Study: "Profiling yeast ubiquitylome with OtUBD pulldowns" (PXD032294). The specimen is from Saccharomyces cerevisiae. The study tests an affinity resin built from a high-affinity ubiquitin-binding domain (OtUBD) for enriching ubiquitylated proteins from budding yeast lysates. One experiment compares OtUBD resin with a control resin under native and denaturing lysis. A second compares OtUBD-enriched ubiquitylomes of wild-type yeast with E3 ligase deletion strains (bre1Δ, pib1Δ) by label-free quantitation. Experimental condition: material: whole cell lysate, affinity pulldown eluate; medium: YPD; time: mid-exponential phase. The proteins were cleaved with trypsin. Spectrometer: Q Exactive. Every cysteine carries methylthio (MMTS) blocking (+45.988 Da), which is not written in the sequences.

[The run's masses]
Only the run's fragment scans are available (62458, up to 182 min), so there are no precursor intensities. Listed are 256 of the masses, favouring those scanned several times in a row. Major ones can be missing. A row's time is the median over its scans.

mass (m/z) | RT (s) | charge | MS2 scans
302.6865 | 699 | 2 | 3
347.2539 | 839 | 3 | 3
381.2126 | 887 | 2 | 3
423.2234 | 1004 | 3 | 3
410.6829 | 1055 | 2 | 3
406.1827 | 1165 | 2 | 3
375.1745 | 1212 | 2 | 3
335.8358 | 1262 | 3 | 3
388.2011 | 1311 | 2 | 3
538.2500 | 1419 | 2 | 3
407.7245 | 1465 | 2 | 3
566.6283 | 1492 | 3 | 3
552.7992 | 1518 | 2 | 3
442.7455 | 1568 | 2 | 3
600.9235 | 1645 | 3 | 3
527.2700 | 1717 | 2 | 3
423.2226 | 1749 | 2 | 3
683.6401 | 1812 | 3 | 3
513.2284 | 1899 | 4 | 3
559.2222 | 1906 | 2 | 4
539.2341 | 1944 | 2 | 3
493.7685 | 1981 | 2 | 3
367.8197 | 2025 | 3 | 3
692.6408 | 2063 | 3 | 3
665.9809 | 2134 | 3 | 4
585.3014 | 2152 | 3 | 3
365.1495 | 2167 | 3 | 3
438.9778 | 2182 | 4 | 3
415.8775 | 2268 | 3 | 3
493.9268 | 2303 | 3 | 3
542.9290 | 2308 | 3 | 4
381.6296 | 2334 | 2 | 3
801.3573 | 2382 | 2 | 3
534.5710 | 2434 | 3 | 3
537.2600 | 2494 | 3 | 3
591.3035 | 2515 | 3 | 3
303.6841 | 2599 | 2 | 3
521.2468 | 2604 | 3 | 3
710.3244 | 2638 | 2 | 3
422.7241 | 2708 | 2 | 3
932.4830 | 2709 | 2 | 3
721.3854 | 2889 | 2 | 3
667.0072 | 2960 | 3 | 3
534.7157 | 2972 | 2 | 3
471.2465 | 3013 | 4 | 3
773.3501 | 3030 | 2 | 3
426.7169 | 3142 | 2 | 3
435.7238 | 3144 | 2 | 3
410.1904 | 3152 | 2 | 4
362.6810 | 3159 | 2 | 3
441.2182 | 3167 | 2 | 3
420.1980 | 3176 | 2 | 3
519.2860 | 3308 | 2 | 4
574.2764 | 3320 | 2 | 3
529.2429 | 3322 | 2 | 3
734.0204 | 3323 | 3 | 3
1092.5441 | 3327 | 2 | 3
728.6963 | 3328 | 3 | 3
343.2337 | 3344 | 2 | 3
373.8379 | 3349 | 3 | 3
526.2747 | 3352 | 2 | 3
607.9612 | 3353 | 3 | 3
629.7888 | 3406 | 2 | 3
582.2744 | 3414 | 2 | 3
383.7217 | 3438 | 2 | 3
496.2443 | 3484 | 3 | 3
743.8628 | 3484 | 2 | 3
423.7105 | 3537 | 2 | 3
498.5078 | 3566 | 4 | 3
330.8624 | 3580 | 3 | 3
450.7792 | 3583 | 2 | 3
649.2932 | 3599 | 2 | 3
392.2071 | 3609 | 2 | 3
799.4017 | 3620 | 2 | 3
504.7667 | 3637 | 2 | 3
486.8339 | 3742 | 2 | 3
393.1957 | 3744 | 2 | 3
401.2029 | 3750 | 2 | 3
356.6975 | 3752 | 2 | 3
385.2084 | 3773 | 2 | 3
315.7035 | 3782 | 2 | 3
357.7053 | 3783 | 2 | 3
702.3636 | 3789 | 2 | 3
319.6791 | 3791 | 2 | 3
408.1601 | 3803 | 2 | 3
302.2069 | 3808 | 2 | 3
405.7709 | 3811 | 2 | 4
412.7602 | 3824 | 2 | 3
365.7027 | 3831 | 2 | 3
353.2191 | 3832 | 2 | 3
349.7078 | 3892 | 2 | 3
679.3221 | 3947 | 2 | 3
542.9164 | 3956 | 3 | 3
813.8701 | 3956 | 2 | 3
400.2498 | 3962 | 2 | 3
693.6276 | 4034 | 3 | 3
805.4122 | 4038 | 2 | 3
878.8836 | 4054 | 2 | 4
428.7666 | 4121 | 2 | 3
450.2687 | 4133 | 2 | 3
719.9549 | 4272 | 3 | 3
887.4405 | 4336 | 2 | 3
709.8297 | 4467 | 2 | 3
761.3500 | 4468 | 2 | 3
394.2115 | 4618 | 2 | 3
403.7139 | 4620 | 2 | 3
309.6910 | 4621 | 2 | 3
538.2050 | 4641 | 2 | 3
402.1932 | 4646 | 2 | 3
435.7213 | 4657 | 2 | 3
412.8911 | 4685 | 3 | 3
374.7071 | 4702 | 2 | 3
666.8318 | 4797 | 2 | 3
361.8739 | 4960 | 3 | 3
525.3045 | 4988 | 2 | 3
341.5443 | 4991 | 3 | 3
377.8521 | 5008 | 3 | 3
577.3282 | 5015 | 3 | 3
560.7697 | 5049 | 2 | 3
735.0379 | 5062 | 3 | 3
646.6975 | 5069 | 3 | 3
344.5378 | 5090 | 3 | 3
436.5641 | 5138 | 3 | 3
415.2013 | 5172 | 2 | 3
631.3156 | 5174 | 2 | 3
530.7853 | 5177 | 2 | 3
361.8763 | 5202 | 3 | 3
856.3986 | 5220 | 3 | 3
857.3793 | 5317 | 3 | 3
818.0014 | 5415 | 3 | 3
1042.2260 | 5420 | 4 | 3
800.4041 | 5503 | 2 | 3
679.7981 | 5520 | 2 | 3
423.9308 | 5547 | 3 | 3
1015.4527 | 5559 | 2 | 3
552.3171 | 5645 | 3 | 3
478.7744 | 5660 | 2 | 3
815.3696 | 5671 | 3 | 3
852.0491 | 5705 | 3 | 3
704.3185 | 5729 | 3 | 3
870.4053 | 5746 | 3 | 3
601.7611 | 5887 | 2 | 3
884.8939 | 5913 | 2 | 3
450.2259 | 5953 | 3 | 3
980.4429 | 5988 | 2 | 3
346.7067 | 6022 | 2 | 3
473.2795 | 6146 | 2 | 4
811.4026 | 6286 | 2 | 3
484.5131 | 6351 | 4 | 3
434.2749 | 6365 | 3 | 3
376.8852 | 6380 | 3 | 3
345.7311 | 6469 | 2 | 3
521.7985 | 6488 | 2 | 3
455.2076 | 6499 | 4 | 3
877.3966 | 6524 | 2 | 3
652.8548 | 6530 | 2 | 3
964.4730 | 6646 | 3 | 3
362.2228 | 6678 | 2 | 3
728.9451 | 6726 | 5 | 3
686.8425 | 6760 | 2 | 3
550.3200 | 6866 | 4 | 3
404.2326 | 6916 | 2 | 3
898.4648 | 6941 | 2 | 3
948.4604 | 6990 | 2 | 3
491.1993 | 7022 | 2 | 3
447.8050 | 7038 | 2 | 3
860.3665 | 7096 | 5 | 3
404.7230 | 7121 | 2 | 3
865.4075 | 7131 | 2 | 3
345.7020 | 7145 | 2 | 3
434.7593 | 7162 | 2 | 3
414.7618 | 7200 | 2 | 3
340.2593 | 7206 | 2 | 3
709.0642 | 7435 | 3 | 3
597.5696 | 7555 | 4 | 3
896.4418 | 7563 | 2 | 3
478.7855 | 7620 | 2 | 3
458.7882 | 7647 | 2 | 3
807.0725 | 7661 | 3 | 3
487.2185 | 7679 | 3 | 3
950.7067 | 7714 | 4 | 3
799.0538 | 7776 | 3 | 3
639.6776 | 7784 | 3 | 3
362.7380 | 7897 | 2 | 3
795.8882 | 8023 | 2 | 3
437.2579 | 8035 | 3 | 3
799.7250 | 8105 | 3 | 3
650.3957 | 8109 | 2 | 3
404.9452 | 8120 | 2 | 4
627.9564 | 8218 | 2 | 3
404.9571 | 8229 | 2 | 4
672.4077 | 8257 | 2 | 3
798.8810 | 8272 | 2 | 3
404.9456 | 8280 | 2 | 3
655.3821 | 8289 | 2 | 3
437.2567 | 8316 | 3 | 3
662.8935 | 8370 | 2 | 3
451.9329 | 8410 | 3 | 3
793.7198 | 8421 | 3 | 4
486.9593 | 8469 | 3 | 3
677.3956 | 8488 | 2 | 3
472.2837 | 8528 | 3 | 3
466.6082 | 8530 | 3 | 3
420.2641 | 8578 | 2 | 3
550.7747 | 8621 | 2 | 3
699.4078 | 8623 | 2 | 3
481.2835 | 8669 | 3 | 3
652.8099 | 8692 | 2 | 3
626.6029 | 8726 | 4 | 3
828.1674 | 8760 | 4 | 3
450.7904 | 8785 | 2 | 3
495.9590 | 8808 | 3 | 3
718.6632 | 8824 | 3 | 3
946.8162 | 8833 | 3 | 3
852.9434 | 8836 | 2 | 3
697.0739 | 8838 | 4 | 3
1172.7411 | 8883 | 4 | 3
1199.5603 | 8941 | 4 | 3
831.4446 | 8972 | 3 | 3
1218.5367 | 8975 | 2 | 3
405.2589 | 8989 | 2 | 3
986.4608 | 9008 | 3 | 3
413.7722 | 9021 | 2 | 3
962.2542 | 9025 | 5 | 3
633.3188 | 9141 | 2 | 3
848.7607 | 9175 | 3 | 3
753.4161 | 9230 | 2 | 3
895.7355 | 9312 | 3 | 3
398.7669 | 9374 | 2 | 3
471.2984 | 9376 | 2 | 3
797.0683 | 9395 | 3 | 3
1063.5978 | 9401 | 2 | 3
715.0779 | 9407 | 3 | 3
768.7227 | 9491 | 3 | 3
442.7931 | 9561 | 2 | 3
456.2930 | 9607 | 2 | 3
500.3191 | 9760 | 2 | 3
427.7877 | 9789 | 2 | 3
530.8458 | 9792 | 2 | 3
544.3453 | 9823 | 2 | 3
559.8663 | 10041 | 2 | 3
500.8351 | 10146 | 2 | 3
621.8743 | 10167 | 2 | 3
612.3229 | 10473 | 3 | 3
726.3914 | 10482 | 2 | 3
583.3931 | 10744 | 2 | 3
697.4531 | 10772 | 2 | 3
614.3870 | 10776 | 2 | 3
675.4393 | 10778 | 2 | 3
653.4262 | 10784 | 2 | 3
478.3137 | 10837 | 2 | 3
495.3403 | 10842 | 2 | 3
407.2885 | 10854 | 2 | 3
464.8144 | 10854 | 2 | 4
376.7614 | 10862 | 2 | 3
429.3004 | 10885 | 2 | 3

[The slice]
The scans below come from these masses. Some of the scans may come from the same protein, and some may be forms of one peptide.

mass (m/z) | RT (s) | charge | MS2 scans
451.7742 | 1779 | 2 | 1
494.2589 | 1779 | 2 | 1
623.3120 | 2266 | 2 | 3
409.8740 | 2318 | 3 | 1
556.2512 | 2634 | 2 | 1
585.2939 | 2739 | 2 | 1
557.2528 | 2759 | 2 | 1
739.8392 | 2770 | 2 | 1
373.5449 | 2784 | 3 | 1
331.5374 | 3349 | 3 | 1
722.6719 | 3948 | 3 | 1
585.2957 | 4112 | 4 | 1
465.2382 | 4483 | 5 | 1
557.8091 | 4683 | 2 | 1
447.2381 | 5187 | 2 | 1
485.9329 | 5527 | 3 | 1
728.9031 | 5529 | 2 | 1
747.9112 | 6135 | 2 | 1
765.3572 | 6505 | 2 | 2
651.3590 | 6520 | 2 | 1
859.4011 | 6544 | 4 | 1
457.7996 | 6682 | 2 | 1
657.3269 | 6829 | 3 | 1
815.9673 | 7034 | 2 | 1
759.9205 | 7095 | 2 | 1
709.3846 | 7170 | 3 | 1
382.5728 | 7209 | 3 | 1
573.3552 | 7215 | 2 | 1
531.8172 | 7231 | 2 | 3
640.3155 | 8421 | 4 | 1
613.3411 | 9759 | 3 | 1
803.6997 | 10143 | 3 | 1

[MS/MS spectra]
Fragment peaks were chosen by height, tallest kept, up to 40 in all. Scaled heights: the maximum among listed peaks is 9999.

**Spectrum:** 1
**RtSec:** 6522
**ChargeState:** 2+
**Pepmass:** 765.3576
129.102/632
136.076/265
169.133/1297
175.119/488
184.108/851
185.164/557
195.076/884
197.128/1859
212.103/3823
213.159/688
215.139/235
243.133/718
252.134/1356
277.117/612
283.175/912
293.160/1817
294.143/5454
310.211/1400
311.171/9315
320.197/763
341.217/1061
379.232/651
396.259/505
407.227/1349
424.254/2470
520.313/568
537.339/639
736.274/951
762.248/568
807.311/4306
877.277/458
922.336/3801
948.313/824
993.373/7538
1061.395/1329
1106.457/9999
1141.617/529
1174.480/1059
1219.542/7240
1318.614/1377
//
Hits: no confident match

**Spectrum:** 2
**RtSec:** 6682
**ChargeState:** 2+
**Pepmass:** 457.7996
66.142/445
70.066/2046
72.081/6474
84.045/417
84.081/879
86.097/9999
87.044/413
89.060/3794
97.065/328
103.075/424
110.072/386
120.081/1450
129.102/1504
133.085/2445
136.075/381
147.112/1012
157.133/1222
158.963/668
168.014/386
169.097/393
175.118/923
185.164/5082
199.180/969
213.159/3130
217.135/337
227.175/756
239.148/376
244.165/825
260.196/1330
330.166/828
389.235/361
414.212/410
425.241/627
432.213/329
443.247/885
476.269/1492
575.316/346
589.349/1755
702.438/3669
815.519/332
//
Hits:
- VLLISEIK [99%]
From: Nucleolar complex protein 4 (NOC4, Q06512)
Explained peaks:
72.081: imm(V)
84.045: imm(E-18)
84.081: imm(K-17)
86.097: imm(L/I)
129.102: y1-18
147.112: y1
185.164: a2
199.180: internal LL-28
213.159: b2
227.175: internal LL
260.196: y2
330.166: internal ISE
389.235: y3
443.247: internal LISE
476.269: y4
589.349: y5
702.438: y6
815.519: y7

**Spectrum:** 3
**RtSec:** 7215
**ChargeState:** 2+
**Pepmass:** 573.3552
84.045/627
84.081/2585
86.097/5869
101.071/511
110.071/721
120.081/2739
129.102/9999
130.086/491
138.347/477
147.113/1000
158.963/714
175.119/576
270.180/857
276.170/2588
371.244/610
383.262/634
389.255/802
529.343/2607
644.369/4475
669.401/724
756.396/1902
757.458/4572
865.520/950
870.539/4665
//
Hits:
- FKLLN[Deamidated]GLAIR [99%]
From: Small ribosomal subunit protein uS3 (RPS3, P05750)
Explained peaks:
84.081: imm(K-17)
86.097: imm(L/I)
120.081: imm(F)
175.119: y1
276.170: b2
371.244: b3-18
389.255: b3
529.343: y5
644.369: y6
757.458: y7
870.539: y8

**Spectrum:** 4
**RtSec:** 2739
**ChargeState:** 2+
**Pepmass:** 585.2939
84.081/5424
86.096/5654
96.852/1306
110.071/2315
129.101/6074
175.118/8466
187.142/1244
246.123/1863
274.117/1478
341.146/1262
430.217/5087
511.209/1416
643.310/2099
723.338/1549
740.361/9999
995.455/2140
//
Hits:
- SWRPPQAGDR [90%]
From: DNA-directed RNA polymerases I, II, and III subunit RPABC3 (RPB8, P20436)
Explained peaks:
175.118: y1
246.123: a2
274.117: b2
430.217: b3
643.310: y6
723.338: y7-17
740.361: y7
995.455: b9

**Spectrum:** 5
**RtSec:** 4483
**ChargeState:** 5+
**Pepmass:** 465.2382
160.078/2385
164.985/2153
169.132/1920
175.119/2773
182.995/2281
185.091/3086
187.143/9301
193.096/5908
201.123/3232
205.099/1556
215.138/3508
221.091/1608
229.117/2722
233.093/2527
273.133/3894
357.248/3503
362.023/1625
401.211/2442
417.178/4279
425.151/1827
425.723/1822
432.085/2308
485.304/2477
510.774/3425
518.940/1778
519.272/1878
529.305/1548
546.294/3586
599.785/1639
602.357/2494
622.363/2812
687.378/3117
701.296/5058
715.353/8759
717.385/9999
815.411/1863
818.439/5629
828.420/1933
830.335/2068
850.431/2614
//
Hits:
- MTTTIGYGSLHAGSHSVHGAPLK [60%]
From: Transketolase 1 (TKL1, P23254), if the peptide is right
Explained peaks:
205.099: a2
233.093: b2
357.248: y3
417.178: b4-18
485.304: y5
518.940: y16^3
519.272: y16^3 iso1
622.363: y6
850.431: y17-18^2

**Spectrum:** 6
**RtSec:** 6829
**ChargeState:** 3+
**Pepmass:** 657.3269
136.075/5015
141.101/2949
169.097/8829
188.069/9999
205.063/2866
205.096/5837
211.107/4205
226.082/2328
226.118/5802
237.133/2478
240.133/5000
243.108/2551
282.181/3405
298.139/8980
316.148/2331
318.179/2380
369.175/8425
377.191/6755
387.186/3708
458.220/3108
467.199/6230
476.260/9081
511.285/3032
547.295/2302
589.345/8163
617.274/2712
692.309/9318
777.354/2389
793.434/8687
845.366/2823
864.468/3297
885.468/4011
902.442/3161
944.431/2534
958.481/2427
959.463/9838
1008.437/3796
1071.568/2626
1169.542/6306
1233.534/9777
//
Hits:
- ANSGHPGAPLGM[Oxidation]APAAHVLW [90%]
From: Transketolase 1 (TKL1, P23254)
Explained peaks:
205.096: y1
226.118: internal PGA
240.133: internal APA
282.181: internal APL
318.179: y2
377.191: internal PAAH
467.199: b5
476.260: internal PAAHV
589.345: internal PAAHVL
692.309: b8
793.434: y7
864.468: y8
902.442: b10
959.463: b11

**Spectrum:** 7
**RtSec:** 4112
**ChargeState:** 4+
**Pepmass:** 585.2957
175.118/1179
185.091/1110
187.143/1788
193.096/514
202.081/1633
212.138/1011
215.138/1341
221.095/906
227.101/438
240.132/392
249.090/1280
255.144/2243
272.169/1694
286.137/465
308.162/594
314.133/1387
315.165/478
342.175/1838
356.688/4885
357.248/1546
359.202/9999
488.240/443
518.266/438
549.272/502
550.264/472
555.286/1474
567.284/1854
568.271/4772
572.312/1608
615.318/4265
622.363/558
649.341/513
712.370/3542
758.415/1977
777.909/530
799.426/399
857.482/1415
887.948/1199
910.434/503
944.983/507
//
Hits:
- M[Oxidation]TTTIGYGSLHAGSHSVHGAPLK [90%]
From: Transketolase 1 (TKL1, P23254)
Explained peaks:
185.091: b2-64
221.095: a2
249.090: b2
286.137: b3-64
357.248: y3
622.363: y6
649.341: y13^2
777.909: y16^2
887.948: y18^2

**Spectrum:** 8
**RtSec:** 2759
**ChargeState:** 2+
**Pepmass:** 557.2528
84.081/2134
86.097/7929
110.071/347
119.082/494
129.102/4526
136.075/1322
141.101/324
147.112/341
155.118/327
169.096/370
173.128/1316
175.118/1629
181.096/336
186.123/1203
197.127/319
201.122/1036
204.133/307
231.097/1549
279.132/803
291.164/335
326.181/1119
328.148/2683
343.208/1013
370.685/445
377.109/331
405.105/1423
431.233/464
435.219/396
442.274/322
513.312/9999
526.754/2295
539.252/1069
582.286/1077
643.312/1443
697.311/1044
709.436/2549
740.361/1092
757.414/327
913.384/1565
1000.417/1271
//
Hits:
- LSSEDFGSSGK [90%]
From: Leu/Val/Ile amino-acid permease (BAP2, P38084)
Explained peaks:
84.081: imm(K-17)
86.097: imm(L/I)
129.102: y1-18
147.112: y1
173.128: a2
186.123: y2-18
201.122: b2
204.133: y2
291.164: y3
435.219: y5
582.286: y6
697.311: y7
913.384: y9
1000.417: y10

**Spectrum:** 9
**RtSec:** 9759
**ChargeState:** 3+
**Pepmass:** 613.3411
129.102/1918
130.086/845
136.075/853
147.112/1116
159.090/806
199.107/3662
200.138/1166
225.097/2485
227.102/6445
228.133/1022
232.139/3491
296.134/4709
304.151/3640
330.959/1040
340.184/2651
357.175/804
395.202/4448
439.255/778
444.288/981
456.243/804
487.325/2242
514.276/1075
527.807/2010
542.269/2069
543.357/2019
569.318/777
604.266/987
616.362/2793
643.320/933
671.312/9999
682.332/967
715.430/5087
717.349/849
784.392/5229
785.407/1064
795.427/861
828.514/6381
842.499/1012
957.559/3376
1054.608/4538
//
Hits:
- SHAVFEIPEIVENIIK [99%]
From: Antagonist of mitotic exit network protein 1 (AMN1, P38285)
Explained peaks:
129.102: y1-18
130.086: y1-17
147.112: y1
199.107: internal PE-28
200.138: internal NI-28
225.097: b2
227.102: internal PE
228.133: internal NI
296.134: b3
340.184: internal EIP
357.175: internal ENI
395.202: b4
439.255: internal PEIV
456.243: internal IVEN
487.325: y4
514.276: a5
527.807: y9^2
542.269: b5
616.362: y5
643.320: a6
671.312: b6
682.332: internal PEIVEN
715.430: y6
784.392: b7
828.514: y7
957.559: y8
1054.608: y9

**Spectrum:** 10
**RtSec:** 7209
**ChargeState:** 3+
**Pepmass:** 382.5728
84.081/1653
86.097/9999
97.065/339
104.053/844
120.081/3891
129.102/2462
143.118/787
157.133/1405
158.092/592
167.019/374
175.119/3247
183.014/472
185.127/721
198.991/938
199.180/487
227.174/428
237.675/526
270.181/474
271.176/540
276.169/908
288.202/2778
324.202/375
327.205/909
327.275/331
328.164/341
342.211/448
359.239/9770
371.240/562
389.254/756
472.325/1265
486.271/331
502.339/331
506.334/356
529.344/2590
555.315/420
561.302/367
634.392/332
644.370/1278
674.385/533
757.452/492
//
Same neutral mass as scan 3, in a different charge state and at about the same time. Shared peaks include that scan's b2, b3, y1, y5, y6 and y7.
Hits:
- FKLLN[Deamidated]GLAIR [99%]
From: Small ribosomal subunit protein uS3 (RPS3, P05750)
Explained peaks:
84.081: imm(K-17)
86.097: imm(L/I)
120.081: imm(F)
157.133: internal LA-28
158.092: y1-17
175.119: y1
185.127: internal LA
199.180: internal LL-28
227.174: internal LL
271.176: y2-17
276.169: b2
288.202: y2
342.211: y3-17
359.239: y3
371.240: b3-18
389.254: b3
472.325: y4
502.339: b4
529.344: y5
644.370: y6
674.385: b6
757.452: y7

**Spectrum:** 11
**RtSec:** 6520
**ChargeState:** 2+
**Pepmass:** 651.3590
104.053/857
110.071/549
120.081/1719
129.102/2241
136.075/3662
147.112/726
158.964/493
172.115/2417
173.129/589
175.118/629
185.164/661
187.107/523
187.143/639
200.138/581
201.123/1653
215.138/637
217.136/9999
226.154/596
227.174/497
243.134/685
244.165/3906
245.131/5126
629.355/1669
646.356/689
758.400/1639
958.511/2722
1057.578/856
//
Hits:
- MIVSLESANIPK [99%]
From: Antagonist of mitotic exit network protein 1 (AMN1, P38285)
Explained peaks:
104.053: imm(M)
129.102: y1-18
147.112: y1
173.129: internal SL-28
187.107: internal VS
201.123: internal SL
215.138: internal LE-28
217.136: a2
226.154: y2-18
243.134: internal LE
244.165: y2
245.131: b2
629.355: y6
758.400: y7
958.511: y9
1057.578: y10

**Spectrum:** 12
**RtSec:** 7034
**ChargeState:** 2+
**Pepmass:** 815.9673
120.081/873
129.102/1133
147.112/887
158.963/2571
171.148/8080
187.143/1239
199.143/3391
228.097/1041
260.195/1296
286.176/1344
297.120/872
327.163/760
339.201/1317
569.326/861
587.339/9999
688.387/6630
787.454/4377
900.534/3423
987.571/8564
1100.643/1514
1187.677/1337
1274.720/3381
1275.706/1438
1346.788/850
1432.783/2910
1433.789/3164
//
Hits:
- VVSASSLSIVTPTEIK [99%]
From: Antagonist of mitotic exit network protein 1 (AMN1, P38285)
Explained peaks:
129.102: y1-18
147.112: y1
171.148: a2
199.143: b2
260.195: y2
286.176: b3
339.201: b4-18
569.326: y5-18
587.339: y5
688.387: y6
787.454: y7
900.534: y8
987.571: y9
1100.643: y10
1187.677: y11
1274.720: y12
1432.783: y14
1433.789: y14 iso1

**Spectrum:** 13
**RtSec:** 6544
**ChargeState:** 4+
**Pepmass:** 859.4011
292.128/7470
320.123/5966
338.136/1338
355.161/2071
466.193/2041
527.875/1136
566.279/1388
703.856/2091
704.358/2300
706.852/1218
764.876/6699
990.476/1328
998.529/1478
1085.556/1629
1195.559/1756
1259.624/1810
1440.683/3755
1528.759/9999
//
Hits:
- SSYQPVSTTNFEHEN[Deamidated]AIPTASSSHNLLMSQR [25%]
- SSYQPVSTTN[Deamidated]FEHENAIPTASSSHNLLMSQR [25%]
From: Putative zinc metalloprotease TRE2 (TRE2, Q08693), if the peptide is right
Explained peaks for the first candidate:
292.128: internal YQ
320.123: b3-18
338.136: b3
466.193: b4
764.876: y14^2
990.476: y27^3
998.529: y8
1085.556: y9
1259.624: y11
1528.759: y14

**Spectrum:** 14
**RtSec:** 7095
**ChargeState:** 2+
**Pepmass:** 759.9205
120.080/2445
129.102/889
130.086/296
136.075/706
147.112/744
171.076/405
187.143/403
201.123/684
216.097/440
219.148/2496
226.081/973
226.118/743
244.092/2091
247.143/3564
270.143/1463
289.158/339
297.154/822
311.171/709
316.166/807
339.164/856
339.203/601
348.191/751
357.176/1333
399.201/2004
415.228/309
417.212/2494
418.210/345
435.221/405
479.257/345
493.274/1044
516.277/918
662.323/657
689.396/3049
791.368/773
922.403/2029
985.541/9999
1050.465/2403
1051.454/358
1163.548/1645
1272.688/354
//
Hits:
- FVTSVPQAPLQGFK [99%]
From: E3 ubiquitin-protein ligase HUL5 (HUL5, P53119)
Explained peaks:
120.080: imm(F)
129.102: y1-18
130.086: y1-17
147.112: y1
201.123: internal VT
219.148: a2
226.118: internal PQ
247.143: b2
297.154: internal PQA
339.203: internal PLQ
348.191: b3
417.212: b4-18
435.221: b4
479.257: y4
493.274: y9^2
516.277: b5-18
689.396: y6
985.541: y9
1272.688: y12

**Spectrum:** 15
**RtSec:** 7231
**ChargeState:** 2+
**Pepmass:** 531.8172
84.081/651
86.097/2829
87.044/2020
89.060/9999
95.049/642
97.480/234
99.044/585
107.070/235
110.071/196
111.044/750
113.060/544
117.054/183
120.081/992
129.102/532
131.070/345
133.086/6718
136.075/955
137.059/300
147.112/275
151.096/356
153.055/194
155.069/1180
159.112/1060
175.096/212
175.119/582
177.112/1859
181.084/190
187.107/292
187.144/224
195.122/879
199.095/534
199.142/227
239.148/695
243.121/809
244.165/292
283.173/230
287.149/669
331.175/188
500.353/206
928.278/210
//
Hits: no confident match

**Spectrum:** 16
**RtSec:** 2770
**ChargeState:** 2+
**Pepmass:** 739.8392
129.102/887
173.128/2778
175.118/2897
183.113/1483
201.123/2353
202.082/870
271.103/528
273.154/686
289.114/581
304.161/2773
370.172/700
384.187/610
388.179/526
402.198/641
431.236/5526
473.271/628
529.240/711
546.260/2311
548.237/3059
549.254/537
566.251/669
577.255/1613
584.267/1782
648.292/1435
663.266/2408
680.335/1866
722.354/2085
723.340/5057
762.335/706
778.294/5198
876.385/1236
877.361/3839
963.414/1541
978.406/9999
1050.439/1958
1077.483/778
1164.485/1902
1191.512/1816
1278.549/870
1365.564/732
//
Hits:
- LSSGGVTVDDGNSDR [99%]
From: Putative zinc metalloprotease TRE2 (TRE2, Q08693)
Explained peaks:
173.128: a2
175.118: y1
183.113: b2-18
201.123: b2
202.082: internal NS
289.114: internal SSGG
384.187: b5-18
402.198: b5
548.237: y5
663.266: y6
778.294: y7
877.361: y8
978.406: y9
1077.483: y10
1191.512: y12
1278.549: y13
1365.564: y14

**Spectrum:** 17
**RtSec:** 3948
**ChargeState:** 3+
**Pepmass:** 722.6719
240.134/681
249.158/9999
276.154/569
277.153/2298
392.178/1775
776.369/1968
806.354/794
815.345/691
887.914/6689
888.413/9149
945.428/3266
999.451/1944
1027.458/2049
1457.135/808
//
Hits:
- IYDPELMRQEDEENKEK [90%]
From: Leu/Val/Ile amino-acid permease (BAP2, P38084)
Explained peaks:
249.158: a2
276.154: y2
277.153: b2
392.178: b3
776.369: y6
887.914: y14^2
888.413: y14^2 iso1
945.428: y15^2

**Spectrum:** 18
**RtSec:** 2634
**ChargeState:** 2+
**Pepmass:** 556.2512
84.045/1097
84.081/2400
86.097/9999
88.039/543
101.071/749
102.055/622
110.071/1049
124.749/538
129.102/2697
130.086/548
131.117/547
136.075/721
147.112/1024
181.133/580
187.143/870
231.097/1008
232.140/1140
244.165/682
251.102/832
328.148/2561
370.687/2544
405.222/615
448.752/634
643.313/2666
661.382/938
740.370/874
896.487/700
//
Hits: no confident match

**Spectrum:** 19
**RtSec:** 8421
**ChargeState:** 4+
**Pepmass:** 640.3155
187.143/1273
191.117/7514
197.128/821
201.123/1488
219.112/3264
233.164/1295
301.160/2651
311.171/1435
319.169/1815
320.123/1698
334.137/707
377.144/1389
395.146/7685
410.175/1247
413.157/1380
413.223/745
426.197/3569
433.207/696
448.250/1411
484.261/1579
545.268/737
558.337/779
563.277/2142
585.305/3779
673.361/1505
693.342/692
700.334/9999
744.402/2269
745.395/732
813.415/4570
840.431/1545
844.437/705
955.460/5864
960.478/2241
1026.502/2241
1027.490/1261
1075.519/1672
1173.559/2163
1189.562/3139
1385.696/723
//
Hits:
- FADGFLIHSGQPVNDFIDTATRH [99%]
From: Small ribosomal subunit protein uS3 (RPS3, P05750)
Explained peaks:
191.117: a2
197.128: internal PV
219.112: b2
311.171: internal PVN
320.123: internal DGF
334.137: b3
377.144: internal NDF
410.175: internal HSGQ
413.223: y3
426.197: internal PVND
433.207: internal DGFL
484.261: y4
585.305: y5
693.342: y12^2
700.334: y6
813.415: y7
960.478: y8
1027.490: b10-18
1075.519: y9
1173.559: b11
1189.562: y10
1385.696: y12

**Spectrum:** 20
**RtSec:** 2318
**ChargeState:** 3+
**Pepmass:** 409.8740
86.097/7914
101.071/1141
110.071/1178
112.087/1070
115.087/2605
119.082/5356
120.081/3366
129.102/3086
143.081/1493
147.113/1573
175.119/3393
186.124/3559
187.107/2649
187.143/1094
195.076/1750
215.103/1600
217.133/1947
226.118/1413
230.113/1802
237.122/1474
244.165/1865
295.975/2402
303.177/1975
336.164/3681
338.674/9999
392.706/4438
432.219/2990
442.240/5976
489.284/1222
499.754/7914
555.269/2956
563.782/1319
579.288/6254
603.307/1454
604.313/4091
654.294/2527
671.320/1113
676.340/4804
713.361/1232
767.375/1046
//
Hits:
- TQDVLGEN[Ammonia-loss]GRR [70%]
From: Small ribosomal subunit protein uS3 (RPS3, P05750), if the peptide is right
Explained peaks:
86.097: imm(L/I)
101.071: imm(Q)
112.087: imm(R-17)
175.119: y1
230.113: b2
336.164: y6^2
392.706: y7^2
442.240: y8^2
499.754: y9^2
555.269: y10-17^2
563.782: y10^2
654.294: y6-17
671.320: y6
767.375: y7-17

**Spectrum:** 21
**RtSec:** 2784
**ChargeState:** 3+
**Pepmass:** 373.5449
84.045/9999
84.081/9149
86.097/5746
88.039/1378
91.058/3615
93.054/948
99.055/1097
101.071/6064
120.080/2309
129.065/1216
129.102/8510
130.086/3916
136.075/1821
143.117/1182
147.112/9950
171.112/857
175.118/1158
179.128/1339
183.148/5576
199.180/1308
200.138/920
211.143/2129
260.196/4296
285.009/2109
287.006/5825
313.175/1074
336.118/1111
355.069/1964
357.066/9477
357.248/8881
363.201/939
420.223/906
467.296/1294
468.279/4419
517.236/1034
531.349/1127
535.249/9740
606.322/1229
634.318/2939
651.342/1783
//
Hits:
- KAYGDVQPLK [99%]
From: Adenosylhomocysteinase (SAH1, P39954)
Explained peaks:
84.045: imm(Q-17)
84.081: imm(K-17)
86.097: imm(L/I)
88.039: imm(D)
101.071: imm(Q)
129.102: y1-18
130.086: y1-17
136.075: imm(Y)
147.112: y1
179.128: y3^2
183.148: internal PL-28
200.138: b2
211.143: internal PL
260.196: y2
336.118: internal YGD
357.248: y3
363.201: b3
420.223: b4
467.296: y4-18
468.279: y4-17
517.236: b5-18
535.249: b5
606.322: a6
634.318: b6

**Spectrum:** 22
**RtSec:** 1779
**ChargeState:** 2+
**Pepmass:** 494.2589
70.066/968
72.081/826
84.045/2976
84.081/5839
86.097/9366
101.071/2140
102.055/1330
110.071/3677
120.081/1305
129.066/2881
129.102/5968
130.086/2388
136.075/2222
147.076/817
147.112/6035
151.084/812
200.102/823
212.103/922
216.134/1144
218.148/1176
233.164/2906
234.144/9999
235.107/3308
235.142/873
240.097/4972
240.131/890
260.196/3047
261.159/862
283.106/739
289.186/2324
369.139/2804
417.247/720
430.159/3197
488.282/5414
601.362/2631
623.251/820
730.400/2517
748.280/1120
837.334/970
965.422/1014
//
Hits:
- EQEIAQAAK [99%]
From: ADP-ribosylation factor-binding protein GGA2 (GGA2, P38817)
Explained peaks:
84.045: imm(E-18)
84.081: imm(K-17)
86.097: imm(L/I)
101.071: imm(Q)
102.055: a1
129.102: y1-18
130.086: y1-17
147.112: y1
218.148: y2
240.097: b2-18
289.186: y3
369.139: b3-18
417.247: y4
488.282: y5
601.362: y6
730.400: y7

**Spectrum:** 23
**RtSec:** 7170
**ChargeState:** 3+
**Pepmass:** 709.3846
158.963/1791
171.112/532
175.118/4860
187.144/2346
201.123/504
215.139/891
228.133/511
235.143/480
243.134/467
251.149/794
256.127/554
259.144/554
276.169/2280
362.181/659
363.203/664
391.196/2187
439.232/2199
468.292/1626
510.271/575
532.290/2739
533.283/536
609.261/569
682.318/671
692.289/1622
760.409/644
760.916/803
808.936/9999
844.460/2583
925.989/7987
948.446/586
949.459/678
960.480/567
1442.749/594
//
Hits:
- FKYAPGTIVLYAERVQDR [90%]
From: Small ribosomal subunit protein uS3 (RPS3, P05750)
Explained peaks:
175.118: y1
187.144: internal TI-28
215.139: internal TI
228.133: internal VQ
256.127: internal PGT
276.169: b2
363.203: internal KYA
439.232: b3
510.271: b4
760.409: y13^2
760.916: y13^2 iso1
808.936: y14^2
844.460: y15^2
925.989: y16^2

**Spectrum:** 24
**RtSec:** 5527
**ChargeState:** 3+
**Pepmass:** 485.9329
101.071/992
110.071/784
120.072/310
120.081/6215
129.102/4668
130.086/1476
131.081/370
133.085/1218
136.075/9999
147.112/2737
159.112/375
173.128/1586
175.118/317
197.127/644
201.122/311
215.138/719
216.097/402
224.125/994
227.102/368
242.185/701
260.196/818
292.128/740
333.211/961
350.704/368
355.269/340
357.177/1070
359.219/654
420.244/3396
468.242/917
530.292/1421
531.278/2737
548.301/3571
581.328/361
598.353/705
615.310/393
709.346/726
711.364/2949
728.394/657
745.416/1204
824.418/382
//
Hits:
- LKIENFYQSSVK [99%]
From: Serine/threonine-protein kinase CBK1 (CBK1, P53894)
Explained peaks:
101.071: imm(Q)
120.081: imm(F)
129.102: y1-18
130.086: y1-17
136.075: imm(Y)
147.112: y1
216.097: internal QS
242.185: b2
292.128: internal YQ
333.211: y3
355.269: b3
357.177: internal IEN
420.244: y4
530.292: y5-18
531.278: y5-17
548.301: y5
581.328: b5-17
598.353: b5
711.364: y6
728.394: b6-17
745.416: b6

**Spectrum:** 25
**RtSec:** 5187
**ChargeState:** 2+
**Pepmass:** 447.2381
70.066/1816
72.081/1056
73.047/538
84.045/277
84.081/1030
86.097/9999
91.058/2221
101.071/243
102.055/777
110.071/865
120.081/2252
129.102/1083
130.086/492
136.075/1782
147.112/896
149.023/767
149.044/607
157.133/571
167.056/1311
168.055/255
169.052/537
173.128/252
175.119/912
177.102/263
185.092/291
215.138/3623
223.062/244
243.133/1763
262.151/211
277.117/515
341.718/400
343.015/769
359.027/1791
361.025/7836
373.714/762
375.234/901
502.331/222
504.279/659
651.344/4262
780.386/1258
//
Hits:
- IEFEISR [99%]
From: ADP-ribosylation factor-binding protein GGA2 (GGA2, P38817)
Explained peaks:
84.045: imm(E-18)
86.097: imm(L/I)
102.055: imm(E)
120.081: imm(F)
175.119: y1
215.138: a2
243.133: b2
262.151: y2
277.117: internal EF
375.234: y3
504.279: y4
651.344: y5
780.386: y6

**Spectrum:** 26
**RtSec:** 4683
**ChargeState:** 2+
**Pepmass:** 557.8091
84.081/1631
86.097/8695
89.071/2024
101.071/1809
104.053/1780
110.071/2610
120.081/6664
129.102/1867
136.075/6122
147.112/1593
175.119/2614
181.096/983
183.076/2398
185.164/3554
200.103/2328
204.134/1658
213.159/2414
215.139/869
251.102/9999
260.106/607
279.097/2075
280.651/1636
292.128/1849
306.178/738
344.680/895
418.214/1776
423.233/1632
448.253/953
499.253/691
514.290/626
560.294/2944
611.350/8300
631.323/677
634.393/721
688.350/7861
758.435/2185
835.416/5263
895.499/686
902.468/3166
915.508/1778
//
Hits:
- AQEQIDLIGK [90%]
From: Putative zinc metalloprotease TRE2 (TRE2, Q08693)
Explained peaks:
84.081: imm(K-17)
86.097: imm(L/I)
101.071: imm(Q)
129.102: y1-18
147.112: y1
183.076: b2-17
200.103: b2
204.134: y2
915.508: y8

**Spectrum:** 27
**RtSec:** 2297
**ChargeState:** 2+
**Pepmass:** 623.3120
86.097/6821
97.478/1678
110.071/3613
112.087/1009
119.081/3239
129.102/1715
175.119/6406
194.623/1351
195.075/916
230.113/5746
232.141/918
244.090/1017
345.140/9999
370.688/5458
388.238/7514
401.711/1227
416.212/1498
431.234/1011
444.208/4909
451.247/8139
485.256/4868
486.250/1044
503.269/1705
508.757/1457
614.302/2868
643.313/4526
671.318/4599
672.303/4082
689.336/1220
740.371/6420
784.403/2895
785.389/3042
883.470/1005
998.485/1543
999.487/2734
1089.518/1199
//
Hits:
- TQDVLGEN[Deamidated]GRR [98%]
From: Small ribosomal subunit protein uS3 (RPS3, P05750)
Explained peaks:
86.097: imm(L/I)
112.087: imm(R-17)
175.119: y1
230.113: b2
244.090: internal QD
345.140: b3
388.238: y3
401.711: y7^2
416.212: a4
444.208: b4
451.247: y8^2
485.256: y4-18
486.250: y4-17
503.269: y4
508.757: y9^2
614.302: b6
671.318: y6-18
672.303: y6-17
689.336: y6
784.403: y7-18
785.389: y7-17
883.470: y8-18
998.485: y9-18
999.487: y9-17

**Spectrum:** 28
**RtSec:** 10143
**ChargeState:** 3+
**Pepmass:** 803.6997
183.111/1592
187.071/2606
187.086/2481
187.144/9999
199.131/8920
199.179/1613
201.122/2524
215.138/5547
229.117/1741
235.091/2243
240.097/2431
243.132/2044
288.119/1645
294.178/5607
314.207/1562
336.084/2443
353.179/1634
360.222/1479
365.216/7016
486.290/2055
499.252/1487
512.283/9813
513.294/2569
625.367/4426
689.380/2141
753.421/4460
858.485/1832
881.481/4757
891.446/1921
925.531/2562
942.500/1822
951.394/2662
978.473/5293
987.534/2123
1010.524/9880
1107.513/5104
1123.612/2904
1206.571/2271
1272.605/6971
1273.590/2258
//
Hits:
- GETEEEYLWCIEQQLFAFK [99%]
From: Adenosylhomocysteinase (SAH1, P39954)
Explained peaks:
183.111: y3^2
187.071: b2
215.138: internal IE-28
243.132: internal IE
288.119: b3
294.178: y2
336.084: internal WC
365.216: y3
499.252: internal IEQQ
512.283: y4
625.367: y5
753.421: y6
881.481: y7
951.394: b8
1010.524: y8
1123.612: y9
1272.605: y10

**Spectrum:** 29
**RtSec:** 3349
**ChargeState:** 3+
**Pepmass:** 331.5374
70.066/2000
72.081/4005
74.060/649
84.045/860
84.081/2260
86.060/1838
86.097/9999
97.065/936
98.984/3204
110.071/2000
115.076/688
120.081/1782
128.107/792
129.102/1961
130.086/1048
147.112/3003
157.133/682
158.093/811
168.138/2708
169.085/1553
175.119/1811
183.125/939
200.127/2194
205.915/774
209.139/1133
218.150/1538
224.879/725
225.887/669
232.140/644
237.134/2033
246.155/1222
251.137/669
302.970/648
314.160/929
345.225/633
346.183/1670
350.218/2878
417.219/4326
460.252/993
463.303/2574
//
Hits:
- HVILLANGR [99%]
From: Adenosylhomocysteinase (SAH1, P39954)
Explained peaks:
72.081: imm(V)
86.097: imm(L/I)
110.071: imm(H)
158.093: y1-17
175.119: y1
209.139: a2
232.140: y2
237.134: b2
346.183: y3
350.218: b3
417.219: y4
463.303: b4

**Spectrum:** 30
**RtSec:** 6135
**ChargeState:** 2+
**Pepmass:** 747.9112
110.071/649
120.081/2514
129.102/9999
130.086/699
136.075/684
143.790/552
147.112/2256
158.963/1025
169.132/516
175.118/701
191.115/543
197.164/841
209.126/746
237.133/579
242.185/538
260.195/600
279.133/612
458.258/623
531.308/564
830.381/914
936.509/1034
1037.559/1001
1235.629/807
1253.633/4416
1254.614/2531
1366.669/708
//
Hits:
- KITDTSSLQNFIK [90%]
From: ADP-ribosylation factor GTPase-activating protein effector protein 2 (AGE2, P40529)
Explained peaks:
120.081: imm(F)
129.102: y1-18
130.086: y1-17
147.112: y1
242.185: b2
260.195: y2
458.258: b4
936.509: y8
1037.559: y9
1235.629: b11
1253.633: y11

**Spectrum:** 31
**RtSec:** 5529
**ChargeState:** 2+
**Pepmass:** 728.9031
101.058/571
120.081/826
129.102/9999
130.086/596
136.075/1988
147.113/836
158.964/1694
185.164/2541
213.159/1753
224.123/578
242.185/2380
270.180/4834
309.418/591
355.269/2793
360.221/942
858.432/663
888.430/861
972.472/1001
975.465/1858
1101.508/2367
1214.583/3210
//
Hits:
- LKIENFYQSSVK at M+1 [90%]
From: Serine/threonine-protein kinase CBK1 (CBK1, P53894)
Explained peaks:
120.081: imm(F)
129.102: y1-18
130.086: y1-17
136.075: imm(Y)
147.113: y1
242.185: b2
355.269: b3
858.432: y7
972.472: y8
1101.508: y9

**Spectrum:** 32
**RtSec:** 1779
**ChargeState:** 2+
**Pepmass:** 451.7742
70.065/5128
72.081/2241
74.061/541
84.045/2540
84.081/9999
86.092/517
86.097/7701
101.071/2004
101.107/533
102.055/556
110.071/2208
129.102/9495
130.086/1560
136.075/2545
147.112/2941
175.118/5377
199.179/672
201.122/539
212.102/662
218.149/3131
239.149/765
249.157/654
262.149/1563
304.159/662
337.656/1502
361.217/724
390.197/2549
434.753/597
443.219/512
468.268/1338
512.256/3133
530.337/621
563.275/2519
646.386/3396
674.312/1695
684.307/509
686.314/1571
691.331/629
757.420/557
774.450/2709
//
Hits:
- KQSAIISR [98%]
From: E3 ubiquitin-protein ligase HUL5 (HUL5, P53119)
Explained peaks:
84.045: imm(Q-17)
84.081: imm(K-17)
86.097: imm(L/I)
101.071: imm(Q)
101.107: a1
175.118: y1
239.149: b2-18
262.149: y2
646.386: y6
757.420: y7-17
774.450: y7

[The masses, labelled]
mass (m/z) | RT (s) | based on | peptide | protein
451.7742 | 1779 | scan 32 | KQSAIISR | HUL5
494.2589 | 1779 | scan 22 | EQEIAQAAK | GGA2
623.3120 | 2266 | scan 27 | TQDVLGEN[Deamidated]GRR | RPS3
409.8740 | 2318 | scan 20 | TQDVLGEN[Ammonia-loss]GRR (uncertain) | RPS3, if the peptide is right
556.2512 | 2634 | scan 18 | not assigned | -
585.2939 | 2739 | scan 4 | SWRPPQAGDR | RPB8
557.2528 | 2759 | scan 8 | LSSEDFGSSGK | BAP2
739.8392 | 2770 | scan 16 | LSSGGVTVDDGNSDR | TRE2
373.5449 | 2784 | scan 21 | KAYGDVQPLK | SAH1
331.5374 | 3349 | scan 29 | HVILLANGR | SAH1
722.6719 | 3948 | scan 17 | IYDPELMRQEDEENKEK | BAP2
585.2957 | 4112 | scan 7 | M[Oxidation]TTTIGYGSLHAGSHSVHGAPLK | TKL1
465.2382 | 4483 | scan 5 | MTTTIGYGSLHAGSHSVHGAPLK (uncertain) | TKL1, if the peptide is right
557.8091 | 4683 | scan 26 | AQEQIDLIGK | TRE2
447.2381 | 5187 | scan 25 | IEFEISR | GGA2
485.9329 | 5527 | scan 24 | LKIENFYQSSVK | CBK1
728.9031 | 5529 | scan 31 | LKIENFYQSSVK at M+1 | CBK1
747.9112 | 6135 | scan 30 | KITDTSSLQNFIK | AGE2
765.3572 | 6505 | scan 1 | not assigned | -
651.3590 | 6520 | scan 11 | MIVSLESANIPK | AMN1
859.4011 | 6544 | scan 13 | SSYQPVSTTNFEHEN[Deamidated]AIPTASSSHNLLMSQR (only a guess) | TRE2, if the peptide is right
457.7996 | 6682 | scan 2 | VLLISEIK | NOC4
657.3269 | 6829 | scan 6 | ANSGHPGAPLGM[Oxidation]APAAHVLW | TKL1
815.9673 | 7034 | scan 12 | VVSASSLSIVTPTEIK | AMN1
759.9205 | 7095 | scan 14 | FVTSVPQAPLQGFK | HUL5
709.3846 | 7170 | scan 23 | FKYAPGTIVLYAERVQDR | RPS3
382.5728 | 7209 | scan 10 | FKLLN[Deamidated]GLAIR | RPS3
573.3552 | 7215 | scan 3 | FKLLN[Deamidated]GLAIR | RPS3
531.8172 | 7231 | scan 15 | not assigned | -
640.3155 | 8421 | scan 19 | FADGFLIHSGQPVNDFIDTATRH | RPS3
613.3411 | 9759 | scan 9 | SHAVFEIPEIVENIIK | AMN1
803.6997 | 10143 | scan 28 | GETEEEYLWCIEQQLFAFK | SAH1

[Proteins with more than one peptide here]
- Scans 3, 10, 19, 23 and 27: 4 peptides of Small ribosomal subunit protein uS3 (RPS3, P05750). These scans cover residues 55-65, 77-94, 107-116 and 152-174 of its 240 residues. Scan 20 may belong here too.
- Scans 6 and 7: 2 peptides of Transketolase 1 (TKL1, P23254). These scans cover residues 26-45 and 246-268 of its 680 residues. Scan 5 may belong here too.
- Scans 8 and 17: 2 peptides of Leu/Val/Ile amino-acid permease (BAP2, P38084). These scans cover residues 2-12 and 578-594 of its 609 residues.
- Scans 9, 11 and 12: 3 peptides of Antagonist of mitotic exit network protein 1 (AMN1, P38285). These scans cover residues 125-140 and 163-190 of its 549 residues.
- Scans 14 and 32: 2 peptides of E3 ubiquitin-protein ligase HUL5 (HUL5, P53119). These scans cover residues 553-560 and 841-854 of its 910 residues.
- Scans 16 and 26: 2 peptides of Putative zinc metalloprotease TRE2 (TRE2, Q08693). These scans cover residues 384-398 and 781-790 of its 809 residues. Scan 13 may belong here too.
- Scans 21, 28 and 29: 3 peptides of Adenosylhomocysteinase (SAH1, P39954). These scans cover residues 38-47, 105-123 and 338-346 of its 449 residues.
- Scans 22 and 25: 2 peptides of ADP-ribosylation factor-binding protein GGA2 (GGA2, P38817). These scans cover residues 194-202 and 483-489 of its 585 residues.